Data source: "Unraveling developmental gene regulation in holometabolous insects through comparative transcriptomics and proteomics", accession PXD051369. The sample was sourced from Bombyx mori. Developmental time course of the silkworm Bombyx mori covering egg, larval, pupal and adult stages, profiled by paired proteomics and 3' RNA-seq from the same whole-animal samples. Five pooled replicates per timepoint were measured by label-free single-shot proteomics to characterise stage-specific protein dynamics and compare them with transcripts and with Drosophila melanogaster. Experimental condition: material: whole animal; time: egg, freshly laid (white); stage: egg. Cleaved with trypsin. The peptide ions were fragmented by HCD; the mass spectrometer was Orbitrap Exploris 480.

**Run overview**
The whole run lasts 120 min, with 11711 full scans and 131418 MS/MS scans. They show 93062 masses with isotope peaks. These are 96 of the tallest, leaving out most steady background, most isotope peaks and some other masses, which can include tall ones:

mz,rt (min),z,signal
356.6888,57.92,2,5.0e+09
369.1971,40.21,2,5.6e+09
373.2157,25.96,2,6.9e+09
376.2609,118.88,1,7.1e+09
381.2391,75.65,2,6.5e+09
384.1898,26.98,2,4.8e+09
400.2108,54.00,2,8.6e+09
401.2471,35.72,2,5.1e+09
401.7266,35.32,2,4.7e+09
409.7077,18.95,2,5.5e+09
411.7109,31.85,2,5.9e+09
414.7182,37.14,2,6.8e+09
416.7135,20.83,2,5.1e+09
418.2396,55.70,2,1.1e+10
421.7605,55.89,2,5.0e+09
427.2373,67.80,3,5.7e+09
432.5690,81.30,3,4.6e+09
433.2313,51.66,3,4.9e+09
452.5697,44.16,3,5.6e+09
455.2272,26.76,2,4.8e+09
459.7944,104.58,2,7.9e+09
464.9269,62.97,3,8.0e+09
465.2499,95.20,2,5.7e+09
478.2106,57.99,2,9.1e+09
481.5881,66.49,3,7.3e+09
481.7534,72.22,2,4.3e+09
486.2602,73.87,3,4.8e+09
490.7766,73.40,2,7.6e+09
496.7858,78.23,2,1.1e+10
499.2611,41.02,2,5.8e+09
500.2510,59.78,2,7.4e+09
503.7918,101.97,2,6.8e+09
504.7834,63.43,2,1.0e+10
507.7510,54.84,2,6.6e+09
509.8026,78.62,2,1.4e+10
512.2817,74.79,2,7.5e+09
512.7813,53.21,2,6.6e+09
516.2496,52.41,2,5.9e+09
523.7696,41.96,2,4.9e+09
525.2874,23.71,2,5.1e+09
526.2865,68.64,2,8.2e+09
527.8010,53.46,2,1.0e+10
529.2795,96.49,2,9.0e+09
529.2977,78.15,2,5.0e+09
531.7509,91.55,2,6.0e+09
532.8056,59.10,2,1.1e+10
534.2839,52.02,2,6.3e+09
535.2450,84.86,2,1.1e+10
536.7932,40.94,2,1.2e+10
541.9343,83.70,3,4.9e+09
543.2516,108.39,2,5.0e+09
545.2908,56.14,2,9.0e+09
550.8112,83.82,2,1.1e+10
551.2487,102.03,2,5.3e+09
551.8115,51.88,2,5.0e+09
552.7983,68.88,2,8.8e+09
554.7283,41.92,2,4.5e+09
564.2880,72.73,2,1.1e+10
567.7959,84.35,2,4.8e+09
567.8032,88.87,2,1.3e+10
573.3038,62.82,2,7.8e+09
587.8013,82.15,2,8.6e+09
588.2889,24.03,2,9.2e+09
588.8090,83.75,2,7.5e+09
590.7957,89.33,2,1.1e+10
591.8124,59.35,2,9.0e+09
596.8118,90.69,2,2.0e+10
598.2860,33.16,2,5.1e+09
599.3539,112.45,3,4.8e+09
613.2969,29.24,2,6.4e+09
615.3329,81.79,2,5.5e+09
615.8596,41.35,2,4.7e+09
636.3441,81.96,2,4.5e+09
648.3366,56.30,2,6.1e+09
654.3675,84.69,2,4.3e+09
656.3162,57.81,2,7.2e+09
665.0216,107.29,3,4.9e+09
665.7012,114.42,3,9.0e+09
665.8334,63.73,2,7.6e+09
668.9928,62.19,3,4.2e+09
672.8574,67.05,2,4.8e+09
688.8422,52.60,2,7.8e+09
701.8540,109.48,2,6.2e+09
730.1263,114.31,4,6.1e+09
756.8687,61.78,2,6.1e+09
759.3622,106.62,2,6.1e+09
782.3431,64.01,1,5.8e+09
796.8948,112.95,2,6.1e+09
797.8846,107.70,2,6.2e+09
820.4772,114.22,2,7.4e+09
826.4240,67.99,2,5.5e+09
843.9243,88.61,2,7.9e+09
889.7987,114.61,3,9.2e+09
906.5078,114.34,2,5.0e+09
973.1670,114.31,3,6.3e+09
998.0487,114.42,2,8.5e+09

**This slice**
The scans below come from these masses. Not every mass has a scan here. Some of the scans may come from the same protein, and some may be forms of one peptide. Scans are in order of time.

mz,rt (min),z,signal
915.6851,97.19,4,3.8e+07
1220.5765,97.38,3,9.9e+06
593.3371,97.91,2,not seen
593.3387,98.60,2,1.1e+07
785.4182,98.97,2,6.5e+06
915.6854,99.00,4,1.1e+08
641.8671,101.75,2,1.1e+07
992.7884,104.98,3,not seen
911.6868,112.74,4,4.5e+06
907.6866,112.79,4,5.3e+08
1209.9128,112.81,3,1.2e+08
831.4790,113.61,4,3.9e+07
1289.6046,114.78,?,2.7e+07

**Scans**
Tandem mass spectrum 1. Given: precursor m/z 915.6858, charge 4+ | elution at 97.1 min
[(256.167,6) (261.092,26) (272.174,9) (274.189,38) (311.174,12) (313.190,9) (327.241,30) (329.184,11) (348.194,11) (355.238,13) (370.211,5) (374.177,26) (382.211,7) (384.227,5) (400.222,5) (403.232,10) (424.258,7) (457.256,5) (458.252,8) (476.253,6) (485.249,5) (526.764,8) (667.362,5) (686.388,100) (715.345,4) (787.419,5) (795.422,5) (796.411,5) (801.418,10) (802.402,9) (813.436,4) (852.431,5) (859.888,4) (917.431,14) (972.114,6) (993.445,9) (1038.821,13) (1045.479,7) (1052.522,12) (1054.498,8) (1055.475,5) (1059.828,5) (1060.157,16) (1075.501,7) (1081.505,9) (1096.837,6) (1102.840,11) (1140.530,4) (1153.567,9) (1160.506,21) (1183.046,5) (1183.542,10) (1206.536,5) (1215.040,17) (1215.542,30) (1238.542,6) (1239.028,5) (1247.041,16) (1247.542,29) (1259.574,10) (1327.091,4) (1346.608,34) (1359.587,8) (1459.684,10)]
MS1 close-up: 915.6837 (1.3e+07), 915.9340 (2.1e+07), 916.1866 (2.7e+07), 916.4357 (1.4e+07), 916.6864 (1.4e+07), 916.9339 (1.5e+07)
Best match: VAAIQSIFISHPTGEMMQAM(ox)AEM(ox)THNDPSVEVR
Confidence: 0.60
Alternative assignments: VAAIQSIFISHPTGEMM(ox)QAMAEM(ox)THNDPSVEVR - 0.05; VAAIQSIFISHPTGEMM(ox)QAM(ox)AEMTHNDPSVEVR - 0.05; VAAIQSIFISHPTGEM(ox)MQAMAEM(ox)THNDPSVEVR - 0.05
The doubt is over which residue is modified.
Source protein: Vitellogenin (VG, Q27309), if the peptide is right
Fragment assignments for the leading candidate: y6 686.39, y2 274.19, y22-CH4SO 2+ isotope 1215.54, a4 327.24, y22 2+ isotope 1247.54, y22-CH4SO 2+ 1215.04, y28 3+ isotope 1060.16, y22 2+ 1247.04, b4 355.24, int. IQS-H2O 311.17, y9 1052.52, int. SIF 348.19, int. IQS 329.18, y7 801.42, y3 403.23, int. AIQ 313.19, y10 1153.57, y9 2+ 526.76, y22-NH3 2+ 1238.54, int. AAI 256.17, int. QSIF 476.25, int. AAIQ 384.23, y28 3+ 1059.83, int. AIQS 400.22, y15 2+ 859.89

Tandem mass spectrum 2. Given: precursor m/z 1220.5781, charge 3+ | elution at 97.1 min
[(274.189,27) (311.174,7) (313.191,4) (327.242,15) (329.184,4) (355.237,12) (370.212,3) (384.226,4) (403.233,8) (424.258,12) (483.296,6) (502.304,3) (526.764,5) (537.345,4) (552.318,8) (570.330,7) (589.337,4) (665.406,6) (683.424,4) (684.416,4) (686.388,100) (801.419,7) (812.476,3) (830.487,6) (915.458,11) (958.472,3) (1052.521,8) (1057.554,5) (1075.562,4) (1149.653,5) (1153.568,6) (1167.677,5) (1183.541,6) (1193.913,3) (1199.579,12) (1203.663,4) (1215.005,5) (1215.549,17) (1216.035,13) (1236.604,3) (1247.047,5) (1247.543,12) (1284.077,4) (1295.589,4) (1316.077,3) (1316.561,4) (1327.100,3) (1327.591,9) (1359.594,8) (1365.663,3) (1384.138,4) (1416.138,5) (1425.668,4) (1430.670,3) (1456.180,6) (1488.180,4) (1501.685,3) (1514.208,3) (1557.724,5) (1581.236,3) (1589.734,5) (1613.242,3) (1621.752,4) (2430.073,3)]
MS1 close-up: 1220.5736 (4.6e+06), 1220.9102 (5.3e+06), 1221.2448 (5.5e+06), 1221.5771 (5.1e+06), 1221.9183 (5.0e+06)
Best match: VAAIQSIFISHPTGEMM(ox)QAM(ox)AEMTHNDPSVEVR
Confidence: 0.25
Alternative assignments: VAAIQSIFISHPTGEM(ox)MQAM(ox)AEMTHNDPSVEVR - 0.20; VAAIQSIFISHPTGEMMQAM(ox)AEM(ox)THNDPSVEVR - 0.15; VAAIQSIFISHPTGEM(ox)M(ox)QAMAEMTHNDPSVEVR - 0.15
The doubt is over which residue is modified.
Source protein: Vitellogenin (VG, Q27309), if the peptide is right
Fragment assignments for the leading candidate: y6 686.39, y2 274.19, a4 327.24, b4 355.24, y22 2+ isotope 1247.54, y8 915.46, y3 403.23, y9 1052.52, b6-H2O 552.32, b6 570.33, int. IQS-H2O 311.17, y7 801.42, b5 483.30, y10 1153.57, b7-H2O 665.41, b8 830.49, b11-H2O 1149.65, y22 2+ 1247.05, y9 2+ 526.76, int. AIQ 313.19, int. IQS 329.18, int. AAIQ 384.23, y5 589.34, y4 502.30, b8-H2O 812.48

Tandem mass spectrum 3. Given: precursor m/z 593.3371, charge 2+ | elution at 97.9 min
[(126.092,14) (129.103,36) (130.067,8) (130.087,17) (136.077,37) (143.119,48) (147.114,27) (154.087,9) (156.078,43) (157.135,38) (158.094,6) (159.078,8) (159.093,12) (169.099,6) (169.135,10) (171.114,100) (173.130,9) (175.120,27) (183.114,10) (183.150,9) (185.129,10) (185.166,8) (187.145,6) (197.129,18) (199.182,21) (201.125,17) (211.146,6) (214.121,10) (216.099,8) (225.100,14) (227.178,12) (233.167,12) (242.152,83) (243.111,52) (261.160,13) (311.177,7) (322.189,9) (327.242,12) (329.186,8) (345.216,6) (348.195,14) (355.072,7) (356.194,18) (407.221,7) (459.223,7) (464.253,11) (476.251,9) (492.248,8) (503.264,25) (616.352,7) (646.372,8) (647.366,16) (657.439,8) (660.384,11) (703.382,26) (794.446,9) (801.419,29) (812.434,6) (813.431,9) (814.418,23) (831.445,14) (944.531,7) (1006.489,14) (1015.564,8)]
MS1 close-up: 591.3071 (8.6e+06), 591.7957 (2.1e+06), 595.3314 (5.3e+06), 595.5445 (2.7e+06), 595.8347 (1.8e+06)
Best match: VAAIQSIFISH
Confidence: 0.99
Alternative assignments: none close
Source protein: Vitellogenin (VG, Q27309)
Fragment assignments: b2 171.11, b3 242.15, y2 243.11, a2 143.12, y1 156.08, int. AI-CO 157.14, y6 703.38, y4 503.26, y7-NH3 814.42, y3 356.19, int. SI 201.13, y2-H2O 225.10, y7 831.45, int. SIF 348.20, int. IF 261.16, int. IF-CO 233.17, y8-NH3 2+ 464.25, int. AI 185.13, int. SI-H2O 183.11, y7-H2O 813.43, int. SI-CO 173.13, int. QSIF 476.25, int. QS 216.10, int. IQS 329.19, y9 1015.56, y5 616.35, y8 944.53, y7-H2O 2+ 407.22

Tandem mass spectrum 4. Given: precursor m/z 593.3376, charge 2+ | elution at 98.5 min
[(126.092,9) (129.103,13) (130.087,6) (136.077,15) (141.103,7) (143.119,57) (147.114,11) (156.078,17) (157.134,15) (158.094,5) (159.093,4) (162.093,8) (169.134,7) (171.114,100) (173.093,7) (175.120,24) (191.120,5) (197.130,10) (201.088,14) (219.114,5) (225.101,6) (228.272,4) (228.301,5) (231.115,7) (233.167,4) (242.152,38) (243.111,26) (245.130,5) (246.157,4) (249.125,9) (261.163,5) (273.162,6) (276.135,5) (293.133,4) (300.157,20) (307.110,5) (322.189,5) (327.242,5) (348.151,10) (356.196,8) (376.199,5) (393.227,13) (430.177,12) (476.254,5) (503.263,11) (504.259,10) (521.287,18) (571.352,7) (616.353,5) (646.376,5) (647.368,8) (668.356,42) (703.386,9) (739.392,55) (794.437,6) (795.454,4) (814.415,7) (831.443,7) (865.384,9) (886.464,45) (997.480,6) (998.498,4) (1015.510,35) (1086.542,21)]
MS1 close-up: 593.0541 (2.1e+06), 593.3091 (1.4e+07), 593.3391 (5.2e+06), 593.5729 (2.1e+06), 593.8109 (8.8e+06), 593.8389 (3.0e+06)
The same precursor as scan 3. The peaks in common include scan 3's b3, y1, y2, y3, y4, y5, y6 and y7.
Best match: VAAIQSIFISH
Confidence: 0.99
Alternative assignments: none close
Source protein: Vitellogenin (VG, Q27309)
Fragment assignments: b2 171.11, a2 143.12, b3 242.15, y2 243.11, y1 156.08, y4 503.26, y6 703.39, y3 356.20, y7-NH3 814.42, y7 831.44, y2-H2O 225.10, int. QSIF 476.25, y5 616.35

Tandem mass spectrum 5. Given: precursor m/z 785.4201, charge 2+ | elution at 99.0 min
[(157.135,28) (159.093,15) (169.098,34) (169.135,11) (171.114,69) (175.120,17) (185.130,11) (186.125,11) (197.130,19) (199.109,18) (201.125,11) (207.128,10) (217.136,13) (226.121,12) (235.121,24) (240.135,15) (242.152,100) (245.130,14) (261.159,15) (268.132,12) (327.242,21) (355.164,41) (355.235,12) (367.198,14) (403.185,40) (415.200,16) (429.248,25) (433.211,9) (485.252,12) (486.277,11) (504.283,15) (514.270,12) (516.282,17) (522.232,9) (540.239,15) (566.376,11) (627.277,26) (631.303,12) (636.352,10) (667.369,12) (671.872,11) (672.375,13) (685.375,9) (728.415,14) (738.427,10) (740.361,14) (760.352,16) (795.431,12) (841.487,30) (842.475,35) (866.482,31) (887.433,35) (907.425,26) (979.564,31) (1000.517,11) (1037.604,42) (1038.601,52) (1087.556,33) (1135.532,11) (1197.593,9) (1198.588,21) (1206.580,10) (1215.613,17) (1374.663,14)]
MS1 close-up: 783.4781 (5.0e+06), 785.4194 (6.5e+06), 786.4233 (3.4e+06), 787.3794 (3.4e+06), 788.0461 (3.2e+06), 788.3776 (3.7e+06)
Relative to scan 4, the neutral mass is about 384.17 Da heavier. The peaks in common include that scan's b2 and b3. Moved by the same mass: scan 4's y2 to 627.28 (y6 here), y3 to 740.36 (y7 here), y4 to 887.43 (y8 here), y5 to 1000.52 (y9 here), y6 to 1087.56 (y10 here).
Best match: VAAIQSIFISHPTGE
Confidence: 0.99
Alternative assignments: none close
Source protein: Vitellogenin (VG, Q27309)
Fragment assignments: b3 242.15, b2 171.11, y4 403.19, y8 887.43, y10 1087.56, y6 627.28, a4 327.24, y11-NH3 1198.59, y11 1215.61, y7 740.36, int. FISH 485.25, b4 355.24, y9 1000.52, y11-H2O 1197.59, y5-H2O 522.23

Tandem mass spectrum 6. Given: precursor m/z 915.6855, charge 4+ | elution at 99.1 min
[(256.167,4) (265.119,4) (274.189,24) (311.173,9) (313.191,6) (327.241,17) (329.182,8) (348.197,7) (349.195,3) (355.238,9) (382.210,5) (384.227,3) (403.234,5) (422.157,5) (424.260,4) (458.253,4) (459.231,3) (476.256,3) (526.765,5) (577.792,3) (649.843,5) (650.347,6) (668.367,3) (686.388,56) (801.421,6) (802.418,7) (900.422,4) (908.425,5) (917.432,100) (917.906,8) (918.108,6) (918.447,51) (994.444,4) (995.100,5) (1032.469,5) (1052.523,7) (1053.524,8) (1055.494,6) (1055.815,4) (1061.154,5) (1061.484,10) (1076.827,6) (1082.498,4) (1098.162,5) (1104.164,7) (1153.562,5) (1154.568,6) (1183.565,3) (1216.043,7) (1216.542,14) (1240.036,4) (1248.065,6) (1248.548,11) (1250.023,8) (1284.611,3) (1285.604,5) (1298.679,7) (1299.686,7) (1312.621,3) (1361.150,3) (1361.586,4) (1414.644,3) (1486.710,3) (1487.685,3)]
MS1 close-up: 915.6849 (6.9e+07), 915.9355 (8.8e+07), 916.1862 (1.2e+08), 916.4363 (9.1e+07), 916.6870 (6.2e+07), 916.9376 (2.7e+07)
Best match: VAAIQSIFISHPTGEMM(ox)QAM(ox)AEMTHNDPSVEVR
Confidence: 0.30
Alternative assignments: VAAIQSIFISHPTGEM(ox)MQAM(ox)AEMTHNDPSVEVR - 0.30; VAAIQSIFISHPTGEM(ox)M(ox)QAMAEMTHNDPSVEVR - 0.20
The doubt is over which residue is modified.
Source protein: Vitellogenin (VG, Q27309)
Fragment assignments for the leading candidate: y6 686.39, y2 274.19, a4 327.24, int. IQS-H2O 311.17, b4 355.24, y9 isotope 1053.52, int. IQS 329.18, y9 1052.52, int. SIF 348.20, y10 isotope 1154.57, y7 801.42, int. AIQ 313.19, y3 403.23, y11 isotope 1285.60, y10 1153.56, y9 2+ 526.77, int. AAI 256.17, b27 2+ 1487.69, int. AAIQ 384.23, y11 1284.61, int. QSIF 476.26

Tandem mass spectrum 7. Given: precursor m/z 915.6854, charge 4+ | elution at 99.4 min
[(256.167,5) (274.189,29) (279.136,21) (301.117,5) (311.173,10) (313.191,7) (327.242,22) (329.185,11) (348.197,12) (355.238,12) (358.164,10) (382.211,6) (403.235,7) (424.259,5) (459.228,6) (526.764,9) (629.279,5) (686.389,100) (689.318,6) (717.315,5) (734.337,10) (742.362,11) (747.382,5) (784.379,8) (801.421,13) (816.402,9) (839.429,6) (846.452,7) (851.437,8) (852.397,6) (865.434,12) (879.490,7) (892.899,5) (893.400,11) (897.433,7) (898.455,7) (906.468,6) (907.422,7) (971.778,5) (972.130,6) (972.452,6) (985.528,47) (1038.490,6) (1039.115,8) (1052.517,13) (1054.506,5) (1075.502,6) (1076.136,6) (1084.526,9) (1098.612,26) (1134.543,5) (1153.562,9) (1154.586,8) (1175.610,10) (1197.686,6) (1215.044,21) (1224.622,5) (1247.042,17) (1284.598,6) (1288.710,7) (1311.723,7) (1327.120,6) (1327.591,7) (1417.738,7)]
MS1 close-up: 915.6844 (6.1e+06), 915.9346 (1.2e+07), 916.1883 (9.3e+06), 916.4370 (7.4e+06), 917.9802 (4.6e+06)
Best match: VAAIQSIFISHPTGEMM(ox)QAM(ox)AEMTHNDPSVEVR
Confidence: 0.25
Alternative assignments: VAAIQSIFISHPTGEM(ox)MQAM(ox)AEMTHNDPSVEVR - 0.25; VAAIQSIFISHPTGEM(ox)M(ox)QAMAEMTHNDPSVEVR - 0.20; VAAIQSIFISHPTGEMMQAM(ox)AEM(ox)THNDPSVEVR - 0.05
The doubt is over which residue is modified.
Source protein: Vitellogenin (VG, Q27309), if the peptide is right
Fragment assignments for the leading candidate: y6 686.39, y2 274.19, a4 327.24, y22-CH4SO 2+ 1215.04, y22 2+ 1247.04, y7 801.42, y9 1052.52, int. SIF 348.20, b4 355.24, int. IQS 329.19, int. IQS-H2O 311.17, y13-NH3 2+ 734.34, y10 1153.56, y9 2+ 526.76, y7-NH3 784.38, int. AIQ 313.19, y8-H2O 897.43, y3 403.24, b17-H2O 2+ 906.47, y11 1284.60, int. AAI 256.17

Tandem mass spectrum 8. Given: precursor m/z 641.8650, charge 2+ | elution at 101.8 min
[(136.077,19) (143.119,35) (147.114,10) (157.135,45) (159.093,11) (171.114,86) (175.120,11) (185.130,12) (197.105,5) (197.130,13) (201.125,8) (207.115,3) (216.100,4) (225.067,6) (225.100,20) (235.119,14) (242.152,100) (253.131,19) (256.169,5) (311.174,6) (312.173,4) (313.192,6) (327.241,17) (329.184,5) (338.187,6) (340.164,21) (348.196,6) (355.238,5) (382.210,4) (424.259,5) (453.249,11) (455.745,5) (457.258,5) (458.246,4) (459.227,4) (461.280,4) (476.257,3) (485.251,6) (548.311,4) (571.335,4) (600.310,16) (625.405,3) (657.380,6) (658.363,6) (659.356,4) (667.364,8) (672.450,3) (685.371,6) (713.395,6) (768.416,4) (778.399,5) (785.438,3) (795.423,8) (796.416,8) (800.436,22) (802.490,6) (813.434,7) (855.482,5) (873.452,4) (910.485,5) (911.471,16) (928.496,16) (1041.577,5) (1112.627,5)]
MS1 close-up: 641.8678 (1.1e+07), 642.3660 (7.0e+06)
Relative to scan 4, the neutral mass is about 97.05 Da heavier. Recurring here: that scan's b2 and b3. Shifted by that mass: scan 4's y1 to 253.13 (y2 here), y2 to 340.16 (y3 here), y3 to 453.25 (y4 here), y6 to 800.44 (y7 here), y7 to 928.50 (y8 here).
Best match: VAAIQSIFISHP
Confidence: 0.99
Alternative assignments: none close
Source protein: Vitellogenin (VG, Q27309)
Fragment assignments: b3 242.15, b2 171.11, int. AI-CO 157.14, a2 143.12, y7 800.44, y3 340.16, int. SH 225.10, y2 253.13, a4 327.24, y8-NH3 911.47, y8 928.50, y2-H2O 235.12, int. AI 185.13, y4 453.25, int. SI 201.13, int. FISH 485.25, int. IQS-H2O 311.17, int. SIF 348.20, int. ISH 338.19, int. AIQ 313.19, y8-H2O 2+ 455.75, int. IQS 329.18, b4 355.24, y8-H2O 910.49, y10 1112.63, int. SH-CO 197.11, int. AAI 256.17, y9 1041.58, int. QS 216.10, int. SIFI 461.28, int. QSIF 476.26

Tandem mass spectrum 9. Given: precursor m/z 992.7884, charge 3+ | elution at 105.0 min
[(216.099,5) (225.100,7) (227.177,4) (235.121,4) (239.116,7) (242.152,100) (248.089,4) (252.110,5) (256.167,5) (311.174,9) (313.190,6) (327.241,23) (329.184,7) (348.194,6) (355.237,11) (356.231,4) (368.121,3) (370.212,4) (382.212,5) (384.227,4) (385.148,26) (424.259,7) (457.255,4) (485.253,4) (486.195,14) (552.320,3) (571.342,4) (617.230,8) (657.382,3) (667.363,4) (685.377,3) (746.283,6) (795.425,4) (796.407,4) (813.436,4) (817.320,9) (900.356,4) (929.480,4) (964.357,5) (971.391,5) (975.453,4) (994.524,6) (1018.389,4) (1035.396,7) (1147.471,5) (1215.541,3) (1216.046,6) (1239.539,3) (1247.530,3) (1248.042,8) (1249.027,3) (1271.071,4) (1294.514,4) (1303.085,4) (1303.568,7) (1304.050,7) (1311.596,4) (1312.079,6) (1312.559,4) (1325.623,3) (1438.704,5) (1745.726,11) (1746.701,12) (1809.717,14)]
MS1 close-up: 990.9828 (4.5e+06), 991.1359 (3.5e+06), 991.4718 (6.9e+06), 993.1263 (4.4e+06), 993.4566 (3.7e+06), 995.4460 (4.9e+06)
Relative to scan 5, this peptide measures about 1406.52 Da heavier. The peaks in common include scan 5's b3 and b4. Shifted by that mass: scan 5's y4 to 1809.72 (y16 here).
Best match: VAAIQSIFISHPTGEMMQAM(ox)AEMTHND
Confidence: 0.99
Alternative assignments: none close
Source protein: Vitellogenin (VG, Q27309)
Fragment assignments: b3 242.15, y3 385.15, a4 327.24, y16 1809.72, y4 486.20, b4 355.24, y7 817.32, int. IQS-H2O 311.17, y22 2+ isotope 1248.04, int. TH 239.12, y9 1035.40, int. IQS 329.18, int. SH 225.10, y6 746.28, int. SIF 348.19, int. AIQ 313.19, y22-CH4SO 2+ isotope 1216.05, int. QS 216.10, y8 964.36, y9-CH4SO 971.39, int. HN 252.11, int. AAI 256.17, y20 2+ 1147.47, int. HP 235.12, int. AAIQ 384.23, y8-CH4SO 900.36, int. FISH 485.25, y2 248.09, y22 2+ 1247.53, y22-CH4SO 2+ 1215.54, y3-NH3 368.12, b6-H2O 552.32

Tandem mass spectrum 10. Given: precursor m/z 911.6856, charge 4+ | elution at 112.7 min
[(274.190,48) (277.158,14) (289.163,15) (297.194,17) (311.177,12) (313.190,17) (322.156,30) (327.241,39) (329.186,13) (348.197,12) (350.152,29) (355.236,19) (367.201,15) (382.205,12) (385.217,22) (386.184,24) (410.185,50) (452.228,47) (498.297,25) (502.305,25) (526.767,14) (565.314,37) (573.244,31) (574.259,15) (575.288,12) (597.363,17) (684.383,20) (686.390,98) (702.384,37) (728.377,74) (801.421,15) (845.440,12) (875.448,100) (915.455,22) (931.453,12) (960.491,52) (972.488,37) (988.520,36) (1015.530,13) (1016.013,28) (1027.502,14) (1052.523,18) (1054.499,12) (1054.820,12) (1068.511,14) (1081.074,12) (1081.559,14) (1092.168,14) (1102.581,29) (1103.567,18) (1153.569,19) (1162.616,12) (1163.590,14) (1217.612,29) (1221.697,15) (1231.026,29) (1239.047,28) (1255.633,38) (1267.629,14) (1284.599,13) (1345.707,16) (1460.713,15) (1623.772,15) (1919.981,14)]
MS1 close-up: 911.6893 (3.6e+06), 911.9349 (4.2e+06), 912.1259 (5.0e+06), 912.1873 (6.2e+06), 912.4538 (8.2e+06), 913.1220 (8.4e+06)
Best match: VAAIQSIFISHPTGEMMQAM(ox)AEMTHNDPSVEVR
Confidence: 0.40
Alternative assignments: VAAIQSIFISHPTGEMM(ox)QAMAEMTHNDPSVEVR - 0.25; VAAIQSIFISHPTGEM(ox)MQAMAEMTHNDPSVEVR - 0.20
The doubt is over which residue is modified.
Source protein: Vitellogenin (VG, Q27309)
Fragment assignments for the leading candidate: y6 686.39, y2 274.19, a4 327.24, int. SHP 322.16, y22 2+ 1239.05, y4 502.31, y3-H2O 385.22, y8 915.46, b4 355.24, y10 1153.57, y9 1052.52, int. AIQ 313.19, y7 801.42, y9 2+ 526.77, int. IQS 329.19, y11 1284.60, int. SIF 348.20, y28 3+ 1054.50

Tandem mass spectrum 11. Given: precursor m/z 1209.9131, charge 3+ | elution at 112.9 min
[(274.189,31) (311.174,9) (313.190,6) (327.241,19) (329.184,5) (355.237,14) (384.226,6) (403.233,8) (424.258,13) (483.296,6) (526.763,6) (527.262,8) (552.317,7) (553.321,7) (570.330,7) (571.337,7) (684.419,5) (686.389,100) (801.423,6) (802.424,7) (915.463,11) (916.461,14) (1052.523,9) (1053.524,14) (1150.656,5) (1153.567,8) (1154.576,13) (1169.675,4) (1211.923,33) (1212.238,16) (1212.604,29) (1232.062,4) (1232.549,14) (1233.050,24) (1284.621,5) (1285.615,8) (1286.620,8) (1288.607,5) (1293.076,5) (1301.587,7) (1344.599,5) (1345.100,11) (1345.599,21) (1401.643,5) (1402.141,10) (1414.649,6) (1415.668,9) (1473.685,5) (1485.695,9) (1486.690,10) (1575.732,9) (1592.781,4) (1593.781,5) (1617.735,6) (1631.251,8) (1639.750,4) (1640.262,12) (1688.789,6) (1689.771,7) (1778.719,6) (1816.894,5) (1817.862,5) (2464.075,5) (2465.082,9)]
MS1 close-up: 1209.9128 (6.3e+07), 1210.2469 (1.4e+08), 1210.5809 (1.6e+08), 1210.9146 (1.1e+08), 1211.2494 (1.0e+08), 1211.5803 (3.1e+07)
Best match: VAAIQSIFISHPTGEMMQAMAEMTHNDPSVEVR
Confidence: 0.90
Alternative assignments: none close
Source protein: Vitellogenin (VG, Q27309)
Fragment assignments: y6 686.39, y2 274.19, a4 327.24, b4 355.24, y8 915.46, int. IQS-H2O 311.17, y9 1052.52, y11 2nd isotope 1286.62, y10 1153.57, y11 isotope 1285.62, y3 403.23, b6 570.33, b6-H2O 552.32, b5 483.30, int. AAIQ 384.23, int. AIQ 313.19, y9 2+ 526.76, y7 801.42, int. IQS 329.18, b24 2+ 1288.61, y11 1284.62

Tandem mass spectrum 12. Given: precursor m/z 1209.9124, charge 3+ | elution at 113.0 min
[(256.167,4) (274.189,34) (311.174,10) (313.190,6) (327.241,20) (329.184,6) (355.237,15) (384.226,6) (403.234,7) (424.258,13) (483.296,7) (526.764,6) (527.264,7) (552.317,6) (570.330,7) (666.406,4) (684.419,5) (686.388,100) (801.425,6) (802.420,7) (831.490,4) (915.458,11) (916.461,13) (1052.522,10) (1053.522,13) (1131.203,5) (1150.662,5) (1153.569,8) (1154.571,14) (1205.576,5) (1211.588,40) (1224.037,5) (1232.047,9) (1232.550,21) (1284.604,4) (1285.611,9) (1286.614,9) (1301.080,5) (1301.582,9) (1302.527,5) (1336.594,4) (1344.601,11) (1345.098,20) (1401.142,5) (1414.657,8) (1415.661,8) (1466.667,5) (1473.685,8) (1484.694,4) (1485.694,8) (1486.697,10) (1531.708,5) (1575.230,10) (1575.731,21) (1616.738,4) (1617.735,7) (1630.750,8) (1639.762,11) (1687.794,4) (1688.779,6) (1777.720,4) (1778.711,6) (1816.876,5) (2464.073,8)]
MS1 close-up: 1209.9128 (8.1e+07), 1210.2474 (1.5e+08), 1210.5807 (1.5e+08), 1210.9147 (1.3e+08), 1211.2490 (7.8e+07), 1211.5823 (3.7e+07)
Same precursor as scan 11 and at about the same time. Recurring here: that scan's y3, y6, y7, y8, y9, y9 2+, y10 and y11.
Best match: VAAIQSIFISHPTGEMMQAMAEMTHNDPSVEVR
Confidence: 0.90
Alternative assignments: none close
Source protein: Vitellogenin (VG, Q27309)
Fragment assignments: y6 686.39, y2 274.19, a4 327.24, b4 355.24, y9 isotope 1053.52, y8 915.46, int. IQS-H2O 311.17, y9 1052.52, y10 1153.57, b6 570.33, y9 2+ isotope 527.26, y3 403.23, b5 483.30, b6-H2O 552.32, y7 801.43, y9 2+ 526.76, int. IQS 329.18, int. AAIQ 384.23, int. AIQ 313.19, y13-H2O 1466.67, y11 1284.60, y13 1484.69, int. AAI 256.17

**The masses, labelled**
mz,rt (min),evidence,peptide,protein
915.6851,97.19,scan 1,VAAIQSIFISHPTGEMMQAM(ox)AEM(ox)THNDPSVEVR (uncertain),"VG, if the peptide is right"
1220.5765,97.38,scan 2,VAAIQSIFISHPTGEMM(ox)QAM(ox)AEMTHNDPSVEVR (only a guess),"VG, if the peptide is right"
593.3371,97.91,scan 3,VAAIQSIFISH,VG
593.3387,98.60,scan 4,VAAIQSIFISH,VG
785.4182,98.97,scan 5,VAAIQSIFISHPTGE,VG
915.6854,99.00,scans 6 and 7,VAAIQSIFISHPTGEMM(ox)QAM(ox)AEMTHNDPSVEVR (site uncertain),VG
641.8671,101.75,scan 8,VAAIQSIFISHP,VG
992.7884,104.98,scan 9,VAAIQSIFISHPTGEMMQAM(ox)AEMTHND,VG
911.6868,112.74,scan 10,VAAIQSIFISHPTGEMMQAM(ox)AEMTHNDPSVEVR (site uncertain),VG
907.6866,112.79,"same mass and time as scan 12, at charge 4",VAAIQSIFISHPTGEMMQAMAEMTHNDPSVEVR,VG
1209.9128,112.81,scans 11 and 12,VAAIQSIFISHPTGEMMQAMAEMTHNDPSVEVR,VG
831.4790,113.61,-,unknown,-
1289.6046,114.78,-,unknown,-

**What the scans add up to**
- Scans 3, 4, 5, 6, 8, 9, 10, 11 and 12: 5 peptides of Vitellogenin (VG, Q27309). These scans cover residues 705-737 of its 1782 residues. Scans 1, 2 and 7 may belong here too.